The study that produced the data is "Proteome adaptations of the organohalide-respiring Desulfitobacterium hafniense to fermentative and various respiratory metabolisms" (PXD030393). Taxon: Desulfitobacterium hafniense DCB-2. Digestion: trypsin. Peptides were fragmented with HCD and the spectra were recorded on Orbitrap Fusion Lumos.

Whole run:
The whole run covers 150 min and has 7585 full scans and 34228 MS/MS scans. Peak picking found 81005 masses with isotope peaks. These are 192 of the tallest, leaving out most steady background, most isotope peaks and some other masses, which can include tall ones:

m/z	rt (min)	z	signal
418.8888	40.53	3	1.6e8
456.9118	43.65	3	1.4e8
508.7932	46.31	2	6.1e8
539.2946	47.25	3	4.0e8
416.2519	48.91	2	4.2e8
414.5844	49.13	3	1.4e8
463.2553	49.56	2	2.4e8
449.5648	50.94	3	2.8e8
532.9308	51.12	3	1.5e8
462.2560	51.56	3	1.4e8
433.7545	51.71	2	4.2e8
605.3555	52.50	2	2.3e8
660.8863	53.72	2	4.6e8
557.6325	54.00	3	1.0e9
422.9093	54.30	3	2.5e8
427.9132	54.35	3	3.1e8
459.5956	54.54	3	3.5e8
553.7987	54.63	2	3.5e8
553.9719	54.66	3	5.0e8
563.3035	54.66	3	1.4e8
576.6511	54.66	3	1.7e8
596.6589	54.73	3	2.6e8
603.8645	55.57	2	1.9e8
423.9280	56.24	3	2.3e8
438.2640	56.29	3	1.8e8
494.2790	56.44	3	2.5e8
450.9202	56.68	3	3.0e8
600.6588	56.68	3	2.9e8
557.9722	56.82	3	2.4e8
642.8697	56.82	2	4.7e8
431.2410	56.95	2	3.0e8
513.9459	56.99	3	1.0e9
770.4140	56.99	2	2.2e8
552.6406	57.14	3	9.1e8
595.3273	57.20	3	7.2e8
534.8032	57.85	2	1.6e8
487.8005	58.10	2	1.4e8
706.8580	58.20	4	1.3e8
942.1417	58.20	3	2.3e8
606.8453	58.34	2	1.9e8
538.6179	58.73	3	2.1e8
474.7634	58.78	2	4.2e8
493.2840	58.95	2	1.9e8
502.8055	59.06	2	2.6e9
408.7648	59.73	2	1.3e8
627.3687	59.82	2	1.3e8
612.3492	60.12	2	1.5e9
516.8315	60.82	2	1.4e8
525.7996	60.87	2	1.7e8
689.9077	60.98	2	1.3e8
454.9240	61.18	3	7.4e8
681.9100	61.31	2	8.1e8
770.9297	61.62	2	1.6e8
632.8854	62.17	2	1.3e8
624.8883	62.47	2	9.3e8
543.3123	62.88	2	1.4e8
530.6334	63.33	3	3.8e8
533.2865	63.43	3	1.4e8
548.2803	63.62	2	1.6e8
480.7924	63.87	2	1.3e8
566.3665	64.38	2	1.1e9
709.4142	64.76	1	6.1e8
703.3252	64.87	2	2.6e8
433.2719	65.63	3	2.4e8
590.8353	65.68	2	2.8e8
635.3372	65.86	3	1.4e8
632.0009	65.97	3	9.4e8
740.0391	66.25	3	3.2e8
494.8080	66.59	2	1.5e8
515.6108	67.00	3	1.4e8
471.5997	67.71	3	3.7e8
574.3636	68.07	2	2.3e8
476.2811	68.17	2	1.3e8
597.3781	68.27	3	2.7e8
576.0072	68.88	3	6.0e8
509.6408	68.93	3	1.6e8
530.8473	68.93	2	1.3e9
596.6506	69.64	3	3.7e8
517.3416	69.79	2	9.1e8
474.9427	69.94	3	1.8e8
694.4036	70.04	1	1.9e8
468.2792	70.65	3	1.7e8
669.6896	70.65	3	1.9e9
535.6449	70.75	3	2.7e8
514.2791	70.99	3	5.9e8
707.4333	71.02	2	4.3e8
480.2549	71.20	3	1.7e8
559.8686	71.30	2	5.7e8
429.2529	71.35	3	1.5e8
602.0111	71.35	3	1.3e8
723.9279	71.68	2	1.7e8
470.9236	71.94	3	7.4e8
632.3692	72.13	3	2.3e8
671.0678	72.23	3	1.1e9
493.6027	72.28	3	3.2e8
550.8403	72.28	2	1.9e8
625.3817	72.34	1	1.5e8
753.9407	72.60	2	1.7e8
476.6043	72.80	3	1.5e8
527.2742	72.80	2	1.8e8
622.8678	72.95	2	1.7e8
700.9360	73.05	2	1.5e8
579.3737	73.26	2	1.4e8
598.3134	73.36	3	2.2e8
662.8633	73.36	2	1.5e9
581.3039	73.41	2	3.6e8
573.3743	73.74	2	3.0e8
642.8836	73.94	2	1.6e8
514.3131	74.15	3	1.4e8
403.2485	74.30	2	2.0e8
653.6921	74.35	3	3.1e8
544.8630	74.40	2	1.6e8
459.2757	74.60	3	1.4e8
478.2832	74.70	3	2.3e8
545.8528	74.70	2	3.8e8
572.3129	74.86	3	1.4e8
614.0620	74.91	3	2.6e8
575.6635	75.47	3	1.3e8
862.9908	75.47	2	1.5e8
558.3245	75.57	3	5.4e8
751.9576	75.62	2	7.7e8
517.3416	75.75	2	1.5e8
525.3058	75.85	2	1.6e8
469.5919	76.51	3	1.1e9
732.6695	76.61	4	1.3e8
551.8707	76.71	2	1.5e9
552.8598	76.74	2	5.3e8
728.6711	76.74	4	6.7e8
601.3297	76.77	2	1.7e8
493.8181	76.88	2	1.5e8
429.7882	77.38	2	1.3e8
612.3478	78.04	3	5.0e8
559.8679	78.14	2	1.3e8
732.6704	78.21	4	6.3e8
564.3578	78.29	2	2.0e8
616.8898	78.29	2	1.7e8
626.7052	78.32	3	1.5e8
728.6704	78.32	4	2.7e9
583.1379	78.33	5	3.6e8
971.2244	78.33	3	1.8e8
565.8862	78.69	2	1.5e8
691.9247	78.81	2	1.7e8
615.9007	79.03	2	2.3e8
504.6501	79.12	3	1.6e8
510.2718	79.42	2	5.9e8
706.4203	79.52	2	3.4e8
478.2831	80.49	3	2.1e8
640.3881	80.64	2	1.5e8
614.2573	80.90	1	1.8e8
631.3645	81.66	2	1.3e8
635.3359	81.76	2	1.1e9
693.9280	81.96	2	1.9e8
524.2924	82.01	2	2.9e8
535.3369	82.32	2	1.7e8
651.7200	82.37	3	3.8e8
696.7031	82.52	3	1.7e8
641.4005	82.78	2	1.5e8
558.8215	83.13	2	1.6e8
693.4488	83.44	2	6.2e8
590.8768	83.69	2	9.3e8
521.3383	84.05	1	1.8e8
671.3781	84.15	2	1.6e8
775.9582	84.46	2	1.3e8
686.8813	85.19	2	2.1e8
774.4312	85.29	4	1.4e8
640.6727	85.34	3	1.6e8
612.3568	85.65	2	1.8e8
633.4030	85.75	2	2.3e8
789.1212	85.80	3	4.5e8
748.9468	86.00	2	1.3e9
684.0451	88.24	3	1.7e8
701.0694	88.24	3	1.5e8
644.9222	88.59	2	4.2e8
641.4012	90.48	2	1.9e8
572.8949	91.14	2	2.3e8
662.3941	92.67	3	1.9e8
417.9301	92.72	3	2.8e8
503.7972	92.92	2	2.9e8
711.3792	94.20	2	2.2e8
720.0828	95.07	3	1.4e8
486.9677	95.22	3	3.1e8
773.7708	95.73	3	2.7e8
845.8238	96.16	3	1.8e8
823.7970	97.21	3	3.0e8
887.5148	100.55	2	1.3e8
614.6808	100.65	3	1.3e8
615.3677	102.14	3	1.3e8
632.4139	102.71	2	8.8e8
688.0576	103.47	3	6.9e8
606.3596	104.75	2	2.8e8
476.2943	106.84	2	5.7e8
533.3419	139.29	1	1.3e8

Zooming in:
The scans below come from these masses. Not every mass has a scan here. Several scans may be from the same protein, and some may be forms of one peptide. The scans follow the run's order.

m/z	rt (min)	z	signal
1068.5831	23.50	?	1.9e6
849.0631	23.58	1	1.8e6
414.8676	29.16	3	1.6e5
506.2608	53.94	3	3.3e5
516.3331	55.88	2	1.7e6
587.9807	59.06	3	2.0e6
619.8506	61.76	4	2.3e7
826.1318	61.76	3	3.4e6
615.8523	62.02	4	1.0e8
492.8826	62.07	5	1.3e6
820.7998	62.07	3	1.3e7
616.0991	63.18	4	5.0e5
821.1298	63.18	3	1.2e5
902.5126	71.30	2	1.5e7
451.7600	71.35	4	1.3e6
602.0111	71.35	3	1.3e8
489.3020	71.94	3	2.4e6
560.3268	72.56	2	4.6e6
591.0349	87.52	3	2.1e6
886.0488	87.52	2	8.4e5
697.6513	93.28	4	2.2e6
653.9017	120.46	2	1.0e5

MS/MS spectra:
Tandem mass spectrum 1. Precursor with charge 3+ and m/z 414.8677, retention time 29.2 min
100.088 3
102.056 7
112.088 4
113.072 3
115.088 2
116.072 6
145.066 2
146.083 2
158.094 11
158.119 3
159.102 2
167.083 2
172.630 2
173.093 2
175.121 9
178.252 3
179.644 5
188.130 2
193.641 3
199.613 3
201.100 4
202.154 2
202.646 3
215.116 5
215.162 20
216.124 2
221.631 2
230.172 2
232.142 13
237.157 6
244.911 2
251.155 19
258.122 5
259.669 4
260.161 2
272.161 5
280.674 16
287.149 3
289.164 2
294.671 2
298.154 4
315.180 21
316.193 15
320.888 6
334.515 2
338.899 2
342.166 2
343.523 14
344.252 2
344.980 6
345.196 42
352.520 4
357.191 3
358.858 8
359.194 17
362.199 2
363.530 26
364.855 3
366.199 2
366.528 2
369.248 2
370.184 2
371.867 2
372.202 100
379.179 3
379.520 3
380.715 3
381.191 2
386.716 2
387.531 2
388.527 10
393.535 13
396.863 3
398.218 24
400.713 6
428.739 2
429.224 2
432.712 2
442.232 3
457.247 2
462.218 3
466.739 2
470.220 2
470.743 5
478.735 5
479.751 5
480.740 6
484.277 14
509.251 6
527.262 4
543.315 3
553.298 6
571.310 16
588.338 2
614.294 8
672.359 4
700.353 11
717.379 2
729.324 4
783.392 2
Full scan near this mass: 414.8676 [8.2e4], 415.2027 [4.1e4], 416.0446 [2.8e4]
Rank 1: (tmt)-RDSEM(ox)M(ox)GR
Conf.: 0.99
Protein: Protein translocase subunit SecA (secA, Q24MT3)
Fragment assignments:
m/z 102.056: E immonium
m/z 112.088: R-NH3 immonium
m/z 158.094: y1-NH3
m/z 175.121: y1
m/z 193.641: b1(2+)
m/z 215.116: y2-NH3
m/z 230.172: cleaved tag
m/z 232.142: y2
m/z 251.155: b2(2+)
m/z 294.671: b3(2+)
m/z 315.180: y3-CH4SO
m/z 359.194: b4(2+)
m/z 379.179: y3
m/z 393.535: parent-CH4SO(3+)
m/z 432.712: b5(2+)
m/z 462.218: y4-CH4SO
m/z 484.277: b2-NH3
m/z 571.310: b3-NH3
m/z 588.338: b3
m/z 700.353: b4-NH3
m/z 717.379: b4

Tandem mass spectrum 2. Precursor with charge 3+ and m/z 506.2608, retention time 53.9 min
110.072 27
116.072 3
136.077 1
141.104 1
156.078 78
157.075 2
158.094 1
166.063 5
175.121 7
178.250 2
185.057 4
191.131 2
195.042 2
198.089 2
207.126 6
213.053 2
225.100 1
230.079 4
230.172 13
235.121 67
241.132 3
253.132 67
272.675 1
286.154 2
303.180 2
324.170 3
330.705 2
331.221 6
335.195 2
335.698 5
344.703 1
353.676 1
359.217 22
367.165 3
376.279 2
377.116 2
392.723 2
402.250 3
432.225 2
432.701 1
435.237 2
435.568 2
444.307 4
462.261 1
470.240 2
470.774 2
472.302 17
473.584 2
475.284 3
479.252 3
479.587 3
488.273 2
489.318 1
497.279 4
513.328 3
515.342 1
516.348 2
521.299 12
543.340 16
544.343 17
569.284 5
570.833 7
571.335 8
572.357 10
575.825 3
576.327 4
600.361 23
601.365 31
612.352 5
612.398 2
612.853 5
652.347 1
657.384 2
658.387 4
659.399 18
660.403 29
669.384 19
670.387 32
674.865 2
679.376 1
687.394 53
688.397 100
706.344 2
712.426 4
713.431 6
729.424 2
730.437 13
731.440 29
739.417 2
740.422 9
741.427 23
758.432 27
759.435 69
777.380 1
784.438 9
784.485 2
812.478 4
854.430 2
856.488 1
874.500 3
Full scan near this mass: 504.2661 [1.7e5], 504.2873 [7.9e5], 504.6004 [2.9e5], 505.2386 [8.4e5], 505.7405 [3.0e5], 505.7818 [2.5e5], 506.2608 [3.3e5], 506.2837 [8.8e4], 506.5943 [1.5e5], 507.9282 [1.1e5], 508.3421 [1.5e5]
Rank 1: DNM(ox)VTRPDGLVQR
Conf.: 0.90
Protein: Protein translocase subunit SecA (secA, Q24MT3)
Fragment assignments:
m/z 158.094: y1-NH3
m/z 175.121: y1
m/z 213.053: b2-NH3
m/z 230.079: b2
m/z 286.154: y2-NH3
m/z 303.180: y2
m/z 377.116: b3
m/z 392.723: y7(2+)
m/z 402.250: y3
m/z 462.261: y8-NH3(2+)
m/z 470.774: y8(2+)
m/z 521.299: y9(2+)
m/z 570.833: y10(2+)
m/z 571.335: y10(2+) iso1
m/z 572.357: y5
m/z 784.438: y7

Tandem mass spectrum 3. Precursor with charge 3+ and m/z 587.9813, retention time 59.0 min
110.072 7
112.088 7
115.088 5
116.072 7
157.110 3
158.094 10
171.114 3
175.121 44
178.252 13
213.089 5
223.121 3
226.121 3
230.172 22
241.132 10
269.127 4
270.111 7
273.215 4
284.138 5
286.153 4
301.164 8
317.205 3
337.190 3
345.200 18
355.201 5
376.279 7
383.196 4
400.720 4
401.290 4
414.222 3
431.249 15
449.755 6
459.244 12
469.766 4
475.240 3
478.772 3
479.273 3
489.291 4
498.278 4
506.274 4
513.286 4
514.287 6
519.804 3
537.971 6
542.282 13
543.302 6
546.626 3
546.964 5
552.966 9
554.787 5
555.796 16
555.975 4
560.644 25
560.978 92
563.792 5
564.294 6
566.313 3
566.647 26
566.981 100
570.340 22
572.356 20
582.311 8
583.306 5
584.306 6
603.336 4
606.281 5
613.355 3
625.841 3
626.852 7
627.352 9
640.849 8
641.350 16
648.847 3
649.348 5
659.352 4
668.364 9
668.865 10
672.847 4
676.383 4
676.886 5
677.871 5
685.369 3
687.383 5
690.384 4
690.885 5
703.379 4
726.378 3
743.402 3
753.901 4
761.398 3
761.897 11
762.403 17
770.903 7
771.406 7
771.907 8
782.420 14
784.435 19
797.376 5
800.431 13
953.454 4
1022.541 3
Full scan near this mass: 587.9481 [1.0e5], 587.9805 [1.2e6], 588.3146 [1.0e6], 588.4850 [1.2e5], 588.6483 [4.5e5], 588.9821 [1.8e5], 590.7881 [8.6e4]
Rank 1: (tmt)-DNM(ox)VTRP(ox)DGLVQR
Conf.: 0.70
Protein: Protein translocase subunit SecA (secA, Q24MT3), if the peptide is right
Fragment assignments:
m/z 112.088: R-NH3 immonium
m/z 157.110: y1-H2O
m/z 158.094: y1-NH3
m/z 175.121: y1
m/z 230.172: cleaved tag
m/z 286.153: y2-NH3
m/z 317.205: a1
m/z 345.200: b1
m/z 400.720: y7(2+)
m/z 431.249: a2
m/z 459.244: b2
m/z 469.766: y8-H2O(2+)
m/z 478.772: y8(2+)
m/z 479.273: y8(2+) iso1
m/z 542.282: b3-CH4SO
m/z 566.647: parent-CH4SO(3+)
m/z 572.356: y5
m/z 606.281: b3
m/z 641.350: b4-CH4SO
m/z 687.383: y6
m/z 782.420: y7-H2O
m/z 800.431: y7

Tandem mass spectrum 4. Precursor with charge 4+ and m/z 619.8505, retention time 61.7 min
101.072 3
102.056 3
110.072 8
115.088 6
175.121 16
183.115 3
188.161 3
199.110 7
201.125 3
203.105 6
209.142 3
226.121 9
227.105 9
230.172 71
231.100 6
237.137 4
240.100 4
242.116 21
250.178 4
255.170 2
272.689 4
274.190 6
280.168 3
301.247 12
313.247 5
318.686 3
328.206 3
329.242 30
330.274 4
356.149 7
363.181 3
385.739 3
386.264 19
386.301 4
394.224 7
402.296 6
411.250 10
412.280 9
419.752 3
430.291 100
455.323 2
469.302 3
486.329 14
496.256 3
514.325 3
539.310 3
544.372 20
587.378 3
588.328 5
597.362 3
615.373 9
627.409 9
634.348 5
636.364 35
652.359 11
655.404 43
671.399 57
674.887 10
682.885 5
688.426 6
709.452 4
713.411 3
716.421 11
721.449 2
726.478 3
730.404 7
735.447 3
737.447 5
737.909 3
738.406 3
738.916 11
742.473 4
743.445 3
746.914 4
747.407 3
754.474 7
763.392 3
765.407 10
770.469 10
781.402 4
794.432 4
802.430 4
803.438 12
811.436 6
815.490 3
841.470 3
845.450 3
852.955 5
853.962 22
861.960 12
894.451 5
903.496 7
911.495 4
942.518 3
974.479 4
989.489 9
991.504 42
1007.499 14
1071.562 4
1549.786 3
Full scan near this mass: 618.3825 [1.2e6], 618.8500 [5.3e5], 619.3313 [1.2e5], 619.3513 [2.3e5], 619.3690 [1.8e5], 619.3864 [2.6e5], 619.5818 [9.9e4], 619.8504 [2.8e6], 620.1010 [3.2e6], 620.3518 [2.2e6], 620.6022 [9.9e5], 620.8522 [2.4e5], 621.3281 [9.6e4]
Rank 1: (tmt)-VTP(ox)QVTEQK(tmt)PEEPQHVR
Conf.: 0.55
Alternatives: (tmt)-VTPQVTEQK(tmt)P(ox)EEPQHVR, probability 0.05
Same sequence; the site is what is uncertain.
Protein: Protein translocase subunit SecA (secA, Q24MT3), if the peptide is right
Fragment assignments, taking the likeliest candidate:
m/z 101.072: Q immonium
m/z 102.056: E immonium
m/z 110.072: H immonium
m/z 175.121: y1
m/z 183.115: int VT-H2O
m/z 199.110: int PE-CO
m/z 201.125: int VT
m/z 203.105: int TE-CO
m/z 209.142: int HV-CO
m/z 226.121: int PQ
m/z 227.105: int PE
m/z 230.172: cleaved tag
m/z 231.100: int TE
m/z 237.137: int HV
m/z 242.116: int P(ox)Q
m/z 274.190: y2
m/z 301.247: a1
m/z 318.686: y5(2+)
m/z 329.242: b1
m/z 356.149: int PEE
m/z 363.181: int PQH
m/z 394.224: y3-NH3
m/z 402.296: a2
m/z 411.250: y3
m/z 412.280: b2-H2O
m/z 430.291: b2
m/z 455.323: int K(tmt)P
m/z 486.329: int QK(tmt)
m/z 496.256: y8(2+)
m/z 539.310: y4
m/z 597.362: int EQK(tmt)-H2O
m/z 615.373: int EQK(tmt)
m/z 636.364: y5
m/z 671.399: b4
m/z 674.887: y9(2+)
m/z 713.411: int K(tmt)PEE
m/z 716.421: int TEQK(tmt)
m/z 730.404: y10-NH3(2+)
m/z 738.916: y10(2+)
m/z 742.473: a5
m/z 743.445: b9(2+)
m/z 765.407: y6
m/z 770.469: b5
m/z 794.432: y11-H2O(2+)
m/z 803.438: y11(2+)
m/z 845.450: y12-NH3(2+)
m/z 853.962: y12(2+)
m/z 894.451: y7
m/z 903.496: y13(2+)
m/z 974.479: y8-NH3
m/z 991.504: y8

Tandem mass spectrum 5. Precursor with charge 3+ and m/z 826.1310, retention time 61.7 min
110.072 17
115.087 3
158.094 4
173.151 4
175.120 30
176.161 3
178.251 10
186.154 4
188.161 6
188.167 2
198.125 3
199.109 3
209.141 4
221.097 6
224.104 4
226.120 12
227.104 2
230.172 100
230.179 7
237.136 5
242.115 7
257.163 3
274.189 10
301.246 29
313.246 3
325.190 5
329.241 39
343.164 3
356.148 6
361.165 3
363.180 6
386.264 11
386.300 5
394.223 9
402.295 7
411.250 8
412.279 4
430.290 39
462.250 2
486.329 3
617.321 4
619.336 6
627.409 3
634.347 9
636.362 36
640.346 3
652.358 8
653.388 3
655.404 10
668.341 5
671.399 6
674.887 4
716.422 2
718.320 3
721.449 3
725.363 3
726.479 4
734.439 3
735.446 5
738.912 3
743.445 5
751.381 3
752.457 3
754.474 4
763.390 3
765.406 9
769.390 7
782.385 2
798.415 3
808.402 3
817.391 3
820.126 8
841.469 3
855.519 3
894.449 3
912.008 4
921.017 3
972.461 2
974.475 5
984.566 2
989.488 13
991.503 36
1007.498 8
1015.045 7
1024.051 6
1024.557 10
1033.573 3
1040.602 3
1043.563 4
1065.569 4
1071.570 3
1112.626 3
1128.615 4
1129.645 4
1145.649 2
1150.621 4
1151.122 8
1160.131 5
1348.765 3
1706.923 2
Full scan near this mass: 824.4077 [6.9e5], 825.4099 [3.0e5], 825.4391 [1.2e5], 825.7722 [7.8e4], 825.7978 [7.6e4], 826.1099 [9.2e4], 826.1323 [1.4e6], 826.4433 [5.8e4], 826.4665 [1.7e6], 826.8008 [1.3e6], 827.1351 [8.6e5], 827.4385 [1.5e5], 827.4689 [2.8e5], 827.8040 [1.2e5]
Rank 1: (tmt)-VTP(ox)QVTEQK(tmt)PEEPQHVR
Conf.: 0.35
Protein: Protein translocase subunit SecA (secA, Q24MT3), if the peptide is right
Fragment assignments:
m/z 110.072: H immonium
m/z 158.094: y1-NH3
m/z 175.120: y1
m/z 198.125: int PQ-CO
m/z 199.109: int PE-CO
m/z 209.141: int HV-CO
m/z 226.120: int PQ
m/z 227.104: int PE
m/z 230.172: cleaved tag
m/z 237.136: int HV
m/z 242.115: int P(ox)Q
m/z 257.163: y2-NH3
m/z 274.189: y2
m/z 301.246: a1
m/z 329.241: b1
m/z 343.164: int TP(ox)Q
m/z 356.148: int PEE
m/z 363.180: int PQH
m/z 394.223: y3-NH3
m/z 402.295: a2
m/z 411.250: y3
m/z 412.279: b2-H2O
m/z 430.290: b2
m/z 462.250: int PQHV
m/z 486.329: int QK(tmt)
m/z 619.336: y5-NH3
m/z 636.362: y5
m/z 653.388: b4-H2O
m/z 671.399: b4
m/z 674.887: y9(2+)
m/z 716.422: int TEQK(tmt)
m/z 718.320: int PEEPQH
m/z 734.439: b9-H2O(2+)
m/z 738.912: y10(2+)
m/z 743.445: b9(2+)
m/z 752.457: b5-H2O
m/z 765.406: y6
m/z 820.126: parent-H2O(3+)
m/z 894.449: y7
m/z 912.008: b12-H2O(2+)
m/z 921.017: b12(2+)
m/z 974.475: y8-NH3
m/z 991.503: y8
m/z 1015.045: y15-H2O(2+)
m/z 1024.051: y15(2+)
m/z 1024.557: b14-H2O(2+)
m/z 1033.573: b14(2+)
m/z 1065.569: y16-H2O(2+)
m/z 1128.615: b8
m/z 1348.765: y9
m/z 1706.923: y12

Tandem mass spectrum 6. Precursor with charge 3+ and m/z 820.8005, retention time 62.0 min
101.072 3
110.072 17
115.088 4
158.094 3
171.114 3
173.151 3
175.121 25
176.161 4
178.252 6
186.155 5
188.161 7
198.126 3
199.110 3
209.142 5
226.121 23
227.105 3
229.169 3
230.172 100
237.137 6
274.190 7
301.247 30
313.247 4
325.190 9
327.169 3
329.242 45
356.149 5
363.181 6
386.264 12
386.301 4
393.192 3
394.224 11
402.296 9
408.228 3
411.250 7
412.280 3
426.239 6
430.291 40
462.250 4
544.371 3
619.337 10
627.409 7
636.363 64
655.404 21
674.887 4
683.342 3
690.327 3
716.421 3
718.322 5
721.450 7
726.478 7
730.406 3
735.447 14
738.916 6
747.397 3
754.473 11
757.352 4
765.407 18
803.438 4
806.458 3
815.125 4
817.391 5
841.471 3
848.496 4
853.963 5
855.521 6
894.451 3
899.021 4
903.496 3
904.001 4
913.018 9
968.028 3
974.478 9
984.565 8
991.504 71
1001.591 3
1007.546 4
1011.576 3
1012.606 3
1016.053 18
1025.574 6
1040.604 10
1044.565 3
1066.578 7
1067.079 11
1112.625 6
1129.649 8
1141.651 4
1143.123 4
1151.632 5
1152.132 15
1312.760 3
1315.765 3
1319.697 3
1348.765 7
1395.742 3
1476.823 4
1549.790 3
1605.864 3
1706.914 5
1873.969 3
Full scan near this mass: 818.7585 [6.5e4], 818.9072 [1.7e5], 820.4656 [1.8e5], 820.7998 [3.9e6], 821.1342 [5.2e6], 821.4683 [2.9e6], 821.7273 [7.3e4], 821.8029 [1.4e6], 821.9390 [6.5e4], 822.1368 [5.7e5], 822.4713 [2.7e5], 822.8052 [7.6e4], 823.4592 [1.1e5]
Rank 1: (tmt)-VTPQVTEQK(tmt)PEEPQHVR
Conf.: 0.99
Protein: Protein translocase subunit SecA (secA, Q24MT3)
Fragment assignments:
m/z 101.072: Q immonium
m/z 110.072: H immonium
m/z 158.094: y1-NH3
m/z 171.114: int TP-CO
m/z 175.121: y1
m/z 198.126: int PQ-CO
m/z 199.110: int TP
m/z 209.142: int HV-CO
m/z 226.121: int PQ
m/z 227.105: int PE
m/z 230.172: cleaved tag
m/z 237.137: int HV
m/z 274.190: y2
m/z 301.247: a1
m/z 325.190: int PQV
m/z 327.169: int TPQ
m/z 329.242: b1
m/z 356.149: int PEE
m/z 363.181: int PQH
m/z 394.224: y3-NH3
m/z 402.296: a2
m/z 411.250: y3
m/z 412.280: b2-H2O
m/z 426.239: int TPQV
m/z 430.291: b2
m/z 462.250: int PQHV
m/z 619.337: y5-NH3
m/z 627.409: a4
m/z 636.363: y5
m/z 655.404: b4
m/z 674.887: y9(2+)
m/z 683.342: int PQVTEQ
m/z 716.421: int TEQK(tmt)
m/z 718.322: int PEEPQH
m/z 726.478: a5
m/z 730.406: y10-NH3(2+)
m/z 735.447: b9(2+)
m/z 738.916: y10(2+)
m/z 747.397: y6-H2O
m/z 754.473: b5
m/z 765.407: y6
m/z 803.438: y11(2+)
m/z 815.125: parent-NH3(3+)
m/z 848.496: b11(2+)
m/z 853.963: y12(2+)
m/z 855.521: b6
m/z 894.451: y7
m/z 903.496: y13(2+)
m/z 904.001: y13(2+) iso1
m/z 913.018: b12(2+)
m/z 974.478: y8-NH3
m/z 984.565: b7
m/z 991.504: y8
m/z 1007.546: y15-NH3(2+)
m/z 1016.053: y15(2+)
m/z 1025.574: b14(2+)
m/z 1066.578: y16(2+)
m/z 1067.079: y16(2+) iso1
m/z 1112.625: b8
m/z 1348.765: y9
m/z 1476.823: y10
m/z 1605.864: y11
m/z 1706.914: y12

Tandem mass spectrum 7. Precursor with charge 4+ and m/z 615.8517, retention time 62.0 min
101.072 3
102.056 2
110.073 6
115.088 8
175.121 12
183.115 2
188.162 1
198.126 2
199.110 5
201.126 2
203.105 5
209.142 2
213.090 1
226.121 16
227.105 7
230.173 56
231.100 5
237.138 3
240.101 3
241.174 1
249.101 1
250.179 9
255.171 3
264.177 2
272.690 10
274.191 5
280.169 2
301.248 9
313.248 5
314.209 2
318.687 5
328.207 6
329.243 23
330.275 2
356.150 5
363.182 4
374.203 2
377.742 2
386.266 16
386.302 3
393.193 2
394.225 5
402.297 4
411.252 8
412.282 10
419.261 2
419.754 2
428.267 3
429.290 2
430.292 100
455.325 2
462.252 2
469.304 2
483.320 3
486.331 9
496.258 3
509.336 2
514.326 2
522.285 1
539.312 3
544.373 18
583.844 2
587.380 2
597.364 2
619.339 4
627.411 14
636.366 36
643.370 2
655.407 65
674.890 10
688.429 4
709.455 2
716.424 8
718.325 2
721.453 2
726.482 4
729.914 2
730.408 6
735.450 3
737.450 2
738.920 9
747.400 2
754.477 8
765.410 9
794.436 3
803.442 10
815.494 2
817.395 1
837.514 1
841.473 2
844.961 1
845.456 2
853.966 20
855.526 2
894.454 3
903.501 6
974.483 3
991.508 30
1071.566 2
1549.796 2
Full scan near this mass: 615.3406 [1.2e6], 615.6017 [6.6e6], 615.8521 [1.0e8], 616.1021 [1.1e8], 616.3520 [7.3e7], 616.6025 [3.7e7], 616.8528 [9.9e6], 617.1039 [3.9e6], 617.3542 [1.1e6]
The same neutral mass as scan 6, in a different charge state and at about the same time. The peaks in common include that scan's y6, y7, y8, y9(2+), y10(2+), y11(2+), y12(2+) and y13(2+).
Rank 1: (tmt)-VTPQVTEQK(tmt)PEEPQHVR
Conf.: 0.99
Protein: Protein translocase subunit SecA (secA, Q24MT3)
Fragment assignments:
m/z 101.072: Q immonium
m/z 102.056: E immonium
m/z 110.073: H immonium
m/z 175.121: y1
m/z 183.115: int VT-H2O
m/z 198.126: int PQ-CO
m/z 199.110: int TP
m/z 201.126: int VT
m/z 203.105: int TE-CO
m/z 209.142: int HV-CO
m/z 213.090: int TE-H2O
m/z 226.121: int PQ
m/z 227.105: int PE
m/z 230.173: cleaved tag
m/z 231.100: int TE
m/z 237.138: int HV
m/z 274.191: y2
m/z 301.248: a1
m/z 318.687: y5(2+)
m/z 329.243: b1
m/z 356.150: int PEE
m/z 363.182: int PQH
m/z 374.203: y6-H2O(2+)
m/z 394.225: y3-NH3
m/z 402.297: a2
m/z 411.252: y3
m/z 412.282: b2-H2O
m/z 430.292: b2
m/z 455.325: int K(tmt)P
m/z 462.252: int PQHV
m/z 486.331: int QK(tmt)
m/z 496.258: y8(2+)
m/z 509.336: b3-H2O
m/z 522.285: y4-NH3
m/z 539.312: y4
m/z 619.339: y5-NH3
m/z 627.411: a4
m/z 636.366: y5
m/z 655.407: b4
m/z 674.890: y9(2+)
m/z 716.424: int TEQK(tmt)
m/z 718.325: int PEEPQH
m/z 726.482: a5
m/z 729.914: y10-H2O(2+)
m/z 730.408: y10-NH3(2+)
m/z 735.450: b9(2+)
m/z 737.450: b5-NH3
m/z 738.920: y10(2+)
m/z 747.400: y6-H2O
m/z 754.477: b5
m/z 765.410: y6
m/z 794.436: y11-H2O(2+)
m/z 803.442: y11(2+)
m/z 837.514: b6-H2O
m/z 844.961: y12-H2O(2+)
m/z 845.456: y12-NH3(2+)
m/z 853.966: y12(2+)
m/z 855.526: b6
m/z 894.454: y7
m/z 903.501: y13(2+)
m/z 974.483: y8-NH3
m/z 991.508: y8

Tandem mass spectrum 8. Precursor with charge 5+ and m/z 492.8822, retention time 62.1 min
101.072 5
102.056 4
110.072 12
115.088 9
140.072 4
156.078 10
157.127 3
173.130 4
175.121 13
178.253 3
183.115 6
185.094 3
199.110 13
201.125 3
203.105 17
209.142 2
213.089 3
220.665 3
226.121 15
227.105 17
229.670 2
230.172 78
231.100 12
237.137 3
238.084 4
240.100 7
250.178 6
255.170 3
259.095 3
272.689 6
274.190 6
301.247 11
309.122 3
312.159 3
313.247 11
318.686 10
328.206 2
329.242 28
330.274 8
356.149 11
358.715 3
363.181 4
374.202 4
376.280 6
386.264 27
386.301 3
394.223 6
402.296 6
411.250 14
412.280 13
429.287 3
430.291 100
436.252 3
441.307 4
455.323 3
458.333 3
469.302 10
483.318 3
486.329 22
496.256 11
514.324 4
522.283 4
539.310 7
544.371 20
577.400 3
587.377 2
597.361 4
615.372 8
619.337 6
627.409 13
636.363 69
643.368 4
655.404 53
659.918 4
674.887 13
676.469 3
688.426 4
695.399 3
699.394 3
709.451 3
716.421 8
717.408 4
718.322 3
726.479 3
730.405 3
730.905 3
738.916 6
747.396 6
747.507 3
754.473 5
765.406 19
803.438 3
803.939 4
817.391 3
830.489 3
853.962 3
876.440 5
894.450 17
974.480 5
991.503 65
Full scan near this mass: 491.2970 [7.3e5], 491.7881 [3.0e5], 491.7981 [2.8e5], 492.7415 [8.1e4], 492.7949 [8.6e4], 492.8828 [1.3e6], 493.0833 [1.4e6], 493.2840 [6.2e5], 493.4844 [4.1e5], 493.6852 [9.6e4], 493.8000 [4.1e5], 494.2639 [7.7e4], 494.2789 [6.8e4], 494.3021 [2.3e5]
The same neutral mass as scan 7, at another charge and at about the same time. The peaks in common include that scan's y6, y7, y8, y8(2+), y9(2+), y10(2+), y11(2+) and y12(2+).
Rank 1: (tmt)-VTPQVTEQK(tmt)PEEPQHVR
Conf.: 0.99
Protein: Protein translocase subunit SecA (secA, Q24MT3)
Fragment assignments:
m/z 101.072: Q immonium
m/z 102.056: E immonium
m/z 110.072: H immonium
m/z 173.130: int VT-CO
m/z 175.121: y1
m/z 183.115: int VT-H2O
m/z 199.110: int TP
m/z 201.125: int VT
m/z 203.105: int TE-CO
m/z 209.142: int HV-CO
m/z 213.089: int TE-H2O
m/z 226.121: int PQ
m/z 227.105: int PE
m/z 230.172: cleaved tag
m/z 231.100: int TE
m/z 237.137: int HV
m/z 259.095: int EE
m/z 274.190: y2
m/z 301.247: a1
m/z 318.686: y5(2+)
m/z 329.242: b1
m/z 356.149: int PEE
m/z 363.181: int PQH
m/z 374.202: y6-H2O(2+)
m/z 394.223: y3-NH3
m/z 402.296: a2
m/z 411.250: y3
m/z 412.280: b2-H2O
m/z 430.291: b2
m/z 455.323: int K(tmt)P
m/z 458.333: int QK(tmt)-CO
m/z 486.329: int QK(tmt)
m/z 496.256: y8(2+)
m/z 522.283: y4-NH3
m/z 539.310: y4
m/z 597.361: int EQK(tmt)-H2O
m/z 615.372: int EQK(tmt)
m/z 619.337: y5-NH3
m/z 627.409: a4
m/z 636.363: y5
m/z 655.404: b4
m/z 674.887: y9(2+)
m/z 716.421: int TEQK(tmt)
m/z 718.322: int PEEPQH
m/z 726.479: a5
m/z 730.405: y10-NH3(2+)
m/z 730.905: y10-NH3(2+) iso1
m/z 738.916: y10(2+)
m/z 747.396: y6-H2O
m/z 754.473: b5
m/z 765.406: y6
m/z 803.438: y11(2+)
m/z 803.939: y11(2+) iso1
m/z 853.962: y12(2+)
m/z 876.440: y7-H2O
m/z 894.450: y7
m/z 974.480: y8-NH3
m/z 991.503: y8

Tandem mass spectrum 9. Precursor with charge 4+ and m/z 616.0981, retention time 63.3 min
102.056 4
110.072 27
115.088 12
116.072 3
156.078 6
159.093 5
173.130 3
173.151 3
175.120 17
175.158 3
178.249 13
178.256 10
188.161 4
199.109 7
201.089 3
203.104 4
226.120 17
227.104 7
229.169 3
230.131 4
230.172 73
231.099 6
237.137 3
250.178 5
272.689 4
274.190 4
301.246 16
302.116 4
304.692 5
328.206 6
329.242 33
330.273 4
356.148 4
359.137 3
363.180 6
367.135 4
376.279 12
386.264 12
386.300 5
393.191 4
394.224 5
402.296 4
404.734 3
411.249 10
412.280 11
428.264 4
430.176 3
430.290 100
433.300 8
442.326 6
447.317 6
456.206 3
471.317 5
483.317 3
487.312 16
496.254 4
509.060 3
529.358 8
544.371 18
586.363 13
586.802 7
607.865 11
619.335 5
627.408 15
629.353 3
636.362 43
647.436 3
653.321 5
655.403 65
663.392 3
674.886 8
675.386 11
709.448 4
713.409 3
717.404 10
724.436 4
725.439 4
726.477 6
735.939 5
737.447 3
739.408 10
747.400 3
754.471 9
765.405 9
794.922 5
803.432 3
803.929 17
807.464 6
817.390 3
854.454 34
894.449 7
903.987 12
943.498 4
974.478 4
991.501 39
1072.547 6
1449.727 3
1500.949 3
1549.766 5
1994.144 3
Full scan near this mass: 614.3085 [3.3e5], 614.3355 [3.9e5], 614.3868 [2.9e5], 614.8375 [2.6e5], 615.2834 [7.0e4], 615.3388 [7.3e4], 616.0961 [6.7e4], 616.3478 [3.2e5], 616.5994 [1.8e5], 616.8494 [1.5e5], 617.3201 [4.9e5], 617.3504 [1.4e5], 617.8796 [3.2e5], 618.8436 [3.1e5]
Relative to scan 6, this peptide measures about 0.98 Da heavier. Shared peaks include scan 6's y1, y2, y3, y5, y6, y7, y8 and y9(2+). Moved by the same mass, divided by the ion's charge: that scan's b9(2+) to 735.939, y10(2+) to 739.408, y11(2+) to 803.929, y12(2+) to 854.454, y13(2+) to 903.987.
Rank 1: (tmt)-VTPQVTEQ(deam)K(tmt)PEEPQHVR
Conf.: 0.99
Protein: Protein translocase subunit SecA (secA, Q24MT3)
Fragment assignments:
m/z 102.056: E immonium
m/z 110.072: H immonium
m/z 175.120: y1
m/z 199.109: int TP
m/z 203.104: int TE-CO
m/z 226.120: int PQ
m/z 227.104: int PE
m/z 230.172: cleaved tag
m/z 231.099: int TE
m/z 237.137: int HV
m/z 274.190: y2
m/z 301.246: a1
m/z 329.242: b1
m/z 356.148: int PEE
m/z 363.180: int PQH
m/z 394.224: y3-NH3
m/z 402.296: a2
m/z 411.249: y3
m/z 412.280: b2-H2O
m/z 430.290: b2
m/z 487.312: int Q(deam)K(tmt)
m/z 496.254: y8(2+)
m/z 619.335: y5-NH3
m/z 627.408: a4
m/z 636.362: y5
m/z 655.403: b4
m/z 674.886: y9(2+)
m/z 675.386: y9(2+) iso1
m/z 713.409: int EQ(deam)K(tmt)P
m/z 717.404: int TEQ(deam)K(tmt)
m/z 726.477: a5
m/z 735.939: b9(2+)
m/z 737.447: b5-NH3
m/z 739.408: y10(2+)
m/z 747.400: y6-H2O
m/z 754.471: b5
m/z 765.405: y6
m/z 794.922: y11-H2O(2+)
m/z 803.929: y11(2+)
m/z 854.454: y12(2+)
m/z 894.449: y7
m/z 903.987: y13(2+)
m/z 974.478: y8-NH3
m/z 991.501: y8

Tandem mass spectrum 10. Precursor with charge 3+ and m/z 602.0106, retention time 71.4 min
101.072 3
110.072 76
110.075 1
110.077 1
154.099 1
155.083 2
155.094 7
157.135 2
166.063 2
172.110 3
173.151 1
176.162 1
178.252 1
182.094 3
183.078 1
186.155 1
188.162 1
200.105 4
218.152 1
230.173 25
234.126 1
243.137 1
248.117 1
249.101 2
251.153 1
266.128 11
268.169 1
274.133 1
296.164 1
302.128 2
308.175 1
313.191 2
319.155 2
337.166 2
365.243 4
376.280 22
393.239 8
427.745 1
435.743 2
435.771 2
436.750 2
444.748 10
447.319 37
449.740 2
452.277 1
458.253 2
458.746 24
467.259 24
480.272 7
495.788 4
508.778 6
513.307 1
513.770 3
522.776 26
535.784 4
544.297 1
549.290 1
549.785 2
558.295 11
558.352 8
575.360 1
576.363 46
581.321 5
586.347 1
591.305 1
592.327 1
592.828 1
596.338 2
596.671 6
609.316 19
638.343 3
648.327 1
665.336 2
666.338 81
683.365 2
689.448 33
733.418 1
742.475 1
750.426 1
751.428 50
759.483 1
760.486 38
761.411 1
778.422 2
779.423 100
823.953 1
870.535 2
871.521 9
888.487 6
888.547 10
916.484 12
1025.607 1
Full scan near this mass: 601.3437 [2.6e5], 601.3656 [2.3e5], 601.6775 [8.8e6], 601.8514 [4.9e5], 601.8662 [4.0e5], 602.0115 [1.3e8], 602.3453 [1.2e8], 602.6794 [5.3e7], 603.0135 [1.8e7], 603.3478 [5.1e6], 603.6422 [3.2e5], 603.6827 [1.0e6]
Rank 1: (tmt)-YSEGLHQAIEAK(tmt)
Conf.: 0.99
Protein: Protein translocase subunit SecA (secA, Q24MT3)
Fragment assignments:
m/z 101.072: Q immonium
m/z 110.072: H immonium
m/z 172.110: int QA-CO
m/z 200.105: int QA
m/z 230.173: cleaved tag
m/z 243.137: int IE
m/z 251.153: int LH
m/z 266.128: int HQ
m/z 308.175: int GLH
m/z 313.191: int QAI
m/z 337.166: int HQA
m/z 365.243: a1
m/z 376.280: y1
m/z 393.239: b1
m/z 435.771: y6-H2O(2+)
m/z 447.319: y2
m/z 449.740: b6-H2O(2+)
m/z 452.277: a2
m/z 458.746: b6(2+)
m/z 480.272: b2
m/z 513.307: y7(2+)
m/z 513.770: b7-H2O(2+)
m/z 522.776: b7(2+)
m/z 549.290: b8-H2O(2+)
m/z 549.785: b8-NH3(2+)
m/z 558.295: b8(2+)
m/z 558.352: y3-H2O
m/z 576.363: y3
m/z 581.321: a3
m/z 591.305: b3-H2O
m/z 596.338: parent-NH3(3+)
m/z 609.316: b3
m/z 638.343: a4
m/z 648.327: b4-H2O
m/z 666.338: b4
m/z 689.448: y4
m/z 742.475: y5-H2O
m/z 751.428: a5
m/z 760.486: y5
m/z 761.411: b5-H2O
m/z 779.423: b5
m/z 870.535: y6-H2O
m/z 871.521: y6-NH3
m/z 888.487: a6
m/z 888.547: y6
m/z 916.484: b6
m/z 1025.607: y7

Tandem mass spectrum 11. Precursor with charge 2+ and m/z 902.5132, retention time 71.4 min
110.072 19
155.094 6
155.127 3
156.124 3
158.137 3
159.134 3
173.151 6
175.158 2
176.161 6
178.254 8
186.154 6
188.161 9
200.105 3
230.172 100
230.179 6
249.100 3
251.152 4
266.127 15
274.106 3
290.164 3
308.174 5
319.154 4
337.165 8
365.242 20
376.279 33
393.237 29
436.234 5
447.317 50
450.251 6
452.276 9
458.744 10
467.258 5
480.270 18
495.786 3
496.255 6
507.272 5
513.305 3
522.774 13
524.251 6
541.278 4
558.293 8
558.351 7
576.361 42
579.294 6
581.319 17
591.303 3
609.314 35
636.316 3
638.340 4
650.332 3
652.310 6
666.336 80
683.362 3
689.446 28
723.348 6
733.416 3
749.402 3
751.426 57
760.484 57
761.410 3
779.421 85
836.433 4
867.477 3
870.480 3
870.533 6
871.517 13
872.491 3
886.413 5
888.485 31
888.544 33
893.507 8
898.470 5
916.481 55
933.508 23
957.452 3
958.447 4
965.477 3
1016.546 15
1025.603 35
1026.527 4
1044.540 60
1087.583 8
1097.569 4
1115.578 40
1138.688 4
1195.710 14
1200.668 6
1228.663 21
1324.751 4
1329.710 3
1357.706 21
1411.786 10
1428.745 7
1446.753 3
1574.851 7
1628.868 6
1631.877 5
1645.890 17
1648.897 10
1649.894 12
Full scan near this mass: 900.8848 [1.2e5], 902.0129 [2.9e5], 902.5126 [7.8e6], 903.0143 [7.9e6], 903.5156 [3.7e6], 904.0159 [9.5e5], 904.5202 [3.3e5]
Same neutral mass as scan 10, in a different charge state and at about the same time. The peaks in common include scan 10's y1, y2, y3, y4, y5, y6, y7 and y7(2+).
Rank 1: (tmt)-YSEGLHQAIEAK(tmt)
Conf.: 0.99
Protein: Protein translocase subunit SecA (secA, Q24MT3)
Fragment assignments:
m/z 110.072: H immonium
m/z 200.105: int QA
m/z 230.172: cleaved tag
m/z 251.152: int LH
m/z 266.127: int HQ
m/z 274.106: int SEG
m/z 308.174: int GLH
m/z 337.165: int HQA
m/z 365.242: a1
m/z 376.279: y1
m/z 393.237: b1
m/z 436.234: int GLHQ
m/z 447.317: y2
m/z 450.251: int LHQA
m/z 452.276: a2
m/z 458.744: b6(2+)
m/z 480.270: b2
m/z 513.305: y7(2+)
m/z 522.774: b7(2+)
m/z 558.293: b8(2+)
m/z 558.351: y3-H2O
m/z 576.361: y3
m/z 581.319: a3
m/z 591.303: b3-H2O
m/z 609.314: b3
m/z 638.340: a4
m/z 666.336: b4
m/z 689.446: y4
m/z 751.426: a5
m/z 760.484: y5
m/z 761.410: b5-H2O
m/z 779.421: b5
m/z 870.533: y6-H2O
m/z 871.517: y6-NH3
m/z 888.485: a6
m/z 888.544: y6
m/z 893.507: parent-H2O(2+)
m/z 898.470: b6-H2O
m/z 916.481: b6
m/z 1016.546: a7
m/z 1025.603: y7
m/z 1026.527: b7-H2O
m/z 1044.540: b7
m/z 1087.583: a8
m/z 1097.569: b8-H2O
m/z 1115.578: b8
m/z 1138.688: y8
m/z 1195.710: y9
m/z 1200.668: a9
m/z 1228.663: b9
m/z 1324.751: y10
m/z 1329.710: a10
m/z 1357.706: b10
m/z 1411.786: y11
m/z 1428.745: b11

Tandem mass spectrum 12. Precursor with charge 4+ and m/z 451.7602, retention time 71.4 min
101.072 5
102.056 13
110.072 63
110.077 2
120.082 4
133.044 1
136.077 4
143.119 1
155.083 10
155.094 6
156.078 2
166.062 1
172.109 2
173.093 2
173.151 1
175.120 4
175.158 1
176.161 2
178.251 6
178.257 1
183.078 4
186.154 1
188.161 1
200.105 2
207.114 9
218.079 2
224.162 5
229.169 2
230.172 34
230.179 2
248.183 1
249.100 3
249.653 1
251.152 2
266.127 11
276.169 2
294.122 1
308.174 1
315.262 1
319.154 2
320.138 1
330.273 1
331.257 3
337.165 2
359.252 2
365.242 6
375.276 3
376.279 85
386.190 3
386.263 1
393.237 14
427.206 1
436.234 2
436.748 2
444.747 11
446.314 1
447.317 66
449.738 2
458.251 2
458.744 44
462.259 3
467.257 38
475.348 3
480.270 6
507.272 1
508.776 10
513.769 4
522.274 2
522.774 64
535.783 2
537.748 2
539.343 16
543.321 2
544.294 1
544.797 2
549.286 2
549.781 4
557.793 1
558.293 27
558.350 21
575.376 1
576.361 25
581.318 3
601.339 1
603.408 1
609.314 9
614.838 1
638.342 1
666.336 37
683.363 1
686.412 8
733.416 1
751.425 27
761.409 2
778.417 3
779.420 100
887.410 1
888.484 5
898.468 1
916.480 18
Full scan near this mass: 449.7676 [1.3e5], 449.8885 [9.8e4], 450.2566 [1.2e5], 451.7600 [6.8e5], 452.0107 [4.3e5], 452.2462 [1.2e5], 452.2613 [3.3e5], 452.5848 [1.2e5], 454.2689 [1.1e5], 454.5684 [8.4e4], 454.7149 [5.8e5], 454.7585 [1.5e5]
The same neutral mass as scan 11, at another charge and at about the same time. Shared peaks include scan 11's b5, b6, b6(2+), b7(2+), b8(2+), y1, y2 and y3.
Rank 1: (tmt)-YSEGLHQAIEAK(tmt)
Conf.: 0.99
Protein: Protein translocase subunit SecA (secA, Q24MT3)
Fragment assignments:
m/z 101.072: Q immonium
m/z 102.056: E immonium
m/z 110.072: H immonium
m/z 136.077: Y immonium
m/z 172.109: int QA-CO
m/z 200.105: int QA
m/z 224.162: y2(2+)
m/z 230.172: cleaved tag
m/z 251.152: int LH
m/z 266.127: int HQ
m/z 308.174: int GLH
m/z 337.165: int HQA
m/z 359.252: y1-NH3
m/z 365.242: a1
m/z 376.279: y1
m/z 393.237: b1
m/z 436.234: int GLHQ
m/z 447.317: y2
m/z 449.738: b6-H2O(2+)
m/z 458.744: b6(2+)
m/z 462.259: b2-H2O
m/z 480.270: b2
m/z 513.769: b7-H2O(2+)
m/z 522.774: b7(2+)
m/z 549.286: b8-H2O(2+)
m/z 549.781: b8-NH3(2+)
m/z 558.293: b8(2+)
m/z 558.350: y3-H2O
m/z 576.361: y3
m/z 581.318: a3
m/z 609.314: b3
m/z 614.838: b9(2+)
m/z 638.342: a4
m/z 666.336: b4
m/z 751.425: a5
m/z 761.409: b5-H2O
m/z 779.420: b5
m/z 888.484: a6
m/z 898.468: b6-H2O
m/z 916.480: b6

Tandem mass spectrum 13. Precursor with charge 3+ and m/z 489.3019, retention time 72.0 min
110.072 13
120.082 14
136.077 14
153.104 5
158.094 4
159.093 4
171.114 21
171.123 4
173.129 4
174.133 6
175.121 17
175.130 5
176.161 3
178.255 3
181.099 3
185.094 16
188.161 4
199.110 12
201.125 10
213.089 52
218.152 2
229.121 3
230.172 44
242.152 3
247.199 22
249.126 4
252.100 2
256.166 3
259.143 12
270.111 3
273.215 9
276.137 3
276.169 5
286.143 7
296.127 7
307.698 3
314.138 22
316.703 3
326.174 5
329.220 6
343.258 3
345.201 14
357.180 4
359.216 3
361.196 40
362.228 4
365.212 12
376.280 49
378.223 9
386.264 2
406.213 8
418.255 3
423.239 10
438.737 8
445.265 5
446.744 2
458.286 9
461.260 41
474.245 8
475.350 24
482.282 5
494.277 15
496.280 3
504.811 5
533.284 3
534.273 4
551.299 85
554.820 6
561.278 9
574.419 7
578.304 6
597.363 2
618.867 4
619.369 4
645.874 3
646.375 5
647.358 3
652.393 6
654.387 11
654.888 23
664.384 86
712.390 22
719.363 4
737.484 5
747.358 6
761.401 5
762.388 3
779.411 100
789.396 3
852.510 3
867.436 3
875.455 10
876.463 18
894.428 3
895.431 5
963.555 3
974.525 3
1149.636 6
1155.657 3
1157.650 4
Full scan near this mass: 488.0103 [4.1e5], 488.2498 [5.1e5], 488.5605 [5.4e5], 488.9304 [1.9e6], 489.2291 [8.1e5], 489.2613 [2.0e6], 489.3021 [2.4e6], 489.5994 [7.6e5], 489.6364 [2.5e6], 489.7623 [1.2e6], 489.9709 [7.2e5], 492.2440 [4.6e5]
Rank 1: (tmt)-LDRDYVVK(tmt)
Conf.: 0.99
Protein: Protein translocase subunit SecA (secA, Q24MT3)
Fragment assignments:
m/z 136.077: Y immonium
m/z 230.172: cleaved tag
m/z 307.698: b3(2+)
m/z 343.258: b1
m/z 365.212: b4(2+)
m/z 376.280: y1
m/z 446.744: b5(2+)
m/z 458.286: b2
m/z 475.350: y2
m/z 496.280: b6(2+)
m/z 504.811: y6(2+)
m/z 574.419: y3
m/z 597.363: b3-NH3
m/z 712.390: b4-NH3
m/z 737.484: y4
m/z 852.510: y5
m/z 875.455: b5-NH3
m/z 974.525: b6-NH3

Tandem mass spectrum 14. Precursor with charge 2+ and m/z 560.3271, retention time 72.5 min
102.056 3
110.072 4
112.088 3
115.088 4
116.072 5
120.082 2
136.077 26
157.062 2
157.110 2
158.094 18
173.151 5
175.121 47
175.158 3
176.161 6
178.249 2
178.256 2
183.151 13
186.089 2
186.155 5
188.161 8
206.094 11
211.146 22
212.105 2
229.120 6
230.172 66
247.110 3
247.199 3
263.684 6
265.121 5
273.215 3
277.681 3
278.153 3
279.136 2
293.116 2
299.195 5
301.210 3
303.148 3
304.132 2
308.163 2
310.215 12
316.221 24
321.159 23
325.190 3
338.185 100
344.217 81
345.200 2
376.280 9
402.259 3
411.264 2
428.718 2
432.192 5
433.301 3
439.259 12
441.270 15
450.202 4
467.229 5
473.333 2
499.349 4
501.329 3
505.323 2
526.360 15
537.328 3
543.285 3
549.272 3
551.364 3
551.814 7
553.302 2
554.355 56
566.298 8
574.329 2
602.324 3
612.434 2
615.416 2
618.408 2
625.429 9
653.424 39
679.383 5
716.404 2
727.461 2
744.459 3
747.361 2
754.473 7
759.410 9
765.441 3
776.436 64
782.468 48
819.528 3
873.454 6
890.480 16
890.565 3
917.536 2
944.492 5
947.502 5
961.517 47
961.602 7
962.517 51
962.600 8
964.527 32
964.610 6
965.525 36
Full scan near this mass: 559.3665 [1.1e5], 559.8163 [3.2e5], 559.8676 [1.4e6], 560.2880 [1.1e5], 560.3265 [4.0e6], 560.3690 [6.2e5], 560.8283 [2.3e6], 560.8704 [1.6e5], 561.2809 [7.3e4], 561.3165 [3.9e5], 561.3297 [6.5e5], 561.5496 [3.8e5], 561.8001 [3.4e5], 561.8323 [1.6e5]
Rank 1: (tmt)-NPLVEYR
Conf.: 0.99
Protein: Protein translocase subunit SecA (secA, Q24MT3)
Fragment assignments:
m/z 102.056: E immonium
m/z 112.088: R-NH3 immonium
m/z 136.077: Y immonium
m/z 157.110: y1-H2O
m/z 158.094: y1-NH3
m/z 175.121: y1
m/z 183.151: int PL-CO
m/z 211.146: int PL
m/z 229.120: int VE
m/z 230.172: cleaved tag
m/z 265.121: int EY-CO
m/z 293.116: int EY
m/z 310.215: int PLV
m/z 316.221: a1
m/z 321.159: y2-NH3
m/z 338.185: y2
m/z 344.217: b1
m/z 439.259: int PLVE
m/z 441.270: b2
m/z 450.202: y3-NH3
m/z 467.229: y3
m/z 526.360: a3
m/z 537.328: b3-NH3
m/z 549.272: y4-NH3
m/z 551.814: parent-NH3(2+)
m/z 554.355: b3
m/z 566.298: y4
m/z 602.324: int PLVEY
m/z 625.429: a4
m/z 653.424: b4
m/z 679.383: y5
m/z 754.473: a5
m/z 759.410: y6-NH3
m/z 765.441: b5-NH3
m/z 776.436: y6
m/z 782.468: b5

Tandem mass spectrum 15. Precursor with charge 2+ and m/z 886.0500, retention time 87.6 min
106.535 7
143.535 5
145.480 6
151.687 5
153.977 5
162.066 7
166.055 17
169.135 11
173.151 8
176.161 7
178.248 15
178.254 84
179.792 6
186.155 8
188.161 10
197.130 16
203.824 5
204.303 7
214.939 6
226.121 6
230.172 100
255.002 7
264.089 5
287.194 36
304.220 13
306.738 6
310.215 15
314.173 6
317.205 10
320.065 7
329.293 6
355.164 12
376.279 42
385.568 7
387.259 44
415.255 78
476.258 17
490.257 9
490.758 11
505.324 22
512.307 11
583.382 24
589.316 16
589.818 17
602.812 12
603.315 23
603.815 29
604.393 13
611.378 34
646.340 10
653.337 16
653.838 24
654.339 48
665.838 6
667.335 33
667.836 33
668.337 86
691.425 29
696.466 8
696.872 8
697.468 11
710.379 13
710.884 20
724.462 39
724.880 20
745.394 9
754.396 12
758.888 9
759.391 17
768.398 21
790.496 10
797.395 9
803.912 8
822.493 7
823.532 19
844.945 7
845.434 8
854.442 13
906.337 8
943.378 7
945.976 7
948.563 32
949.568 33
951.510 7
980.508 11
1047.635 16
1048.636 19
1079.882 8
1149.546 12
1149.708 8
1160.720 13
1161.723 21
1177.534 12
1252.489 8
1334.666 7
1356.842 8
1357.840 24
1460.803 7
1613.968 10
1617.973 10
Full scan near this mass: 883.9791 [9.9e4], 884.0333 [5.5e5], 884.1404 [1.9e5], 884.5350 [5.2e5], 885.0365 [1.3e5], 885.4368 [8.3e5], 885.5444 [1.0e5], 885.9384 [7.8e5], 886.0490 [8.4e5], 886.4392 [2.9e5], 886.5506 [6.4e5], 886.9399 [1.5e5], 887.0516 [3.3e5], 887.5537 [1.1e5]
Rank 1: (tmt)-GQPVLVGTVSVEK(tmt)
Conf.: 0.99
Protein: Protein translocase subunit SecA (secA, Q24MT3)
Fragment assignments:
m/z 230.172: cleaved tag
m/z 287.194: b1
m/z 310.215: int PVL
m/z 376.279: y1
m/z 387.259: a2
m/z 415.255: b2
m/z 505.324: y2
m/z 512.307: b3
m/z 583.382: a4
m/z 604.393: y3
m/z 611.378: b4
m/z 691.425: y4
m/z 696.466: a5
m/z 724.462: b5
m/z 790.496: y5
m/z 823.532: b6
m/z 948.563: y7
m/z 949.568: y7 iso1
m/z 1047.635: y8
m/z 1048.636: y8 iso1
m/z 1160.720: y9
m/z 1356.842: y11

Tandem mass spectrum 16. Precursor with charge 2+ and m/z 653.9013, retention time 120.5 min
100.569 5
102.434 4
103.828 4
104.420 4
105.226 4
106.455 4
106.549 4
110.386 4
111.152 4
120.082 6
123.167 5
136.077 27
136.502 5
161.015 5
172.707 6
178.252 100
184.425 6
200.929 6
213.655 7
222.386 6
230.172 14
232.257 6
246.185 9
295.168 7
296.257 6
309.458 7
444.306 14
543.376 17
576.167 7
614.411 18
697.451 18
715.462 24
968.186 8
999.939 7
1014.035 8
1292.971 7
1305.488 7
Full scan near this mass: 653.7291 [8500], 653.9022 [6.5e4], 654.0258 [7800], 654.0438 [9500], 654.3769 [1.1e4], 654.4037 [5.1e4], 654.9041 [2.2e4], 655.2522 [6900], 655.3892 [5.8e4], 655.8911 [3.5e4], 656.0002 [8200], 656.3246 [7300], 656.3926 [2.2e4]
Rank 1: (tmt)-TLVATLPSYL
Conf.: 0.99
Protein: Protein translocase subunit SecA (secA, Q24MT3)
Fragment assignments:
m/z 136.077: Y immonium
m/z 230.172: cleaved tag
m/z 295.168: y2
m/z 444.306: b2
m/z 543.376: b3
m/z 614.411: b4
m/z 697.451: b5-H2O
m/z 715.462: b5

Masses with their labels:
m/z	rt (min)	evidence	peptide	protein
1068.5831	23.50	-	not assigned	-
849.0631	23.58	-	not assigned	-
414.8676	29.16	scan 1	(tmt)-RDSEM(ox)M(ox)GR	secA
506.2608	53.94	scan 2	DNM(ox)VTRPDGLVQR	secA
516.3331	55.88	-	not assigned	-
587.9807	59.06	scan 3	(tmt)-DNM(ox)VTRP(ox)DGLVQR (uncertain)	secA, if the peptide is right
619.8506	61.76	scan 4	(tmt)-VTP(ox)QVTEQK(tmt)PEEPQHVR (uncertain)	secA, if the peptide is right
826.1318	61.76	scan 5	(tmt)-VTP(ox)QVTEQK(tmt)PEEPQHVR (only a guess)	secA, if the peptide is right
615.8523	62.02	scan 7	(tmt)-VTPQVTEQK(tmt)PEEPQHVR	secA
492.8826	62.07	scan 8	(tmt)-VTPQVTEQK(tmt)PEEPQHVR	secA
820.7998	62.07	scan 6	(tmt)-VTPQVTEQK(tmt)PEEPQHVR	secA
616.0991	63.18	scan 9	(tmt)-VTPQVTEQ(deam)K(tmt)PEEPQHVR	secA
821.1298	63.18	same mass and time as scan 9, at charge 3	(tmt)-VTPQVTEQ(deam)K(tmt)PEEPQHVR	secA
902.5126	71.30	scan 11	(tmt)-YSEGLHQAIEAK(tmt)	secA
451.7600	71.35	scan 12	(tmt)-YSEGLHQAIEAK(tmt)	secA
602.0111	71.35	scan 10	(tmt)-YSEGLHQAIEAK(tmt)	secA
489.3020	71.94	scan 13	(tmt)-LDRDYVVK(tmt)	secA
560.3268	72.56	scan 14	(tmt)-NPLVEYR	secA
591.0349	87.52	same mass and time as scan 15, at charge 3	(tmt)-GQPVLVGTVSVEK(tmt)	secA
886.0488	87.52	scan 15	(tmt)-GQPVLVGTVSVEK(tmt)	secA
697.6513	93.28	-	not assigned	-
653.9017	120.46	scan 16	(tmt)-TLVATLPSYL	secA

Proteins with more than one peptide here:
- Scans 1, 2, 6, 7, 8, 9, 10, 11, 12, 13, 14, 15 and 16: 8 peptides of Protein translocase subunit SecA (secA, Q24MT3). These scans cover residues 106-115, 135-142, 186-198, 301-308, 328-339, 428-440, 746-752 and 777-793 of its 834 residues. Scans 3, 4 and 5 may belong here too.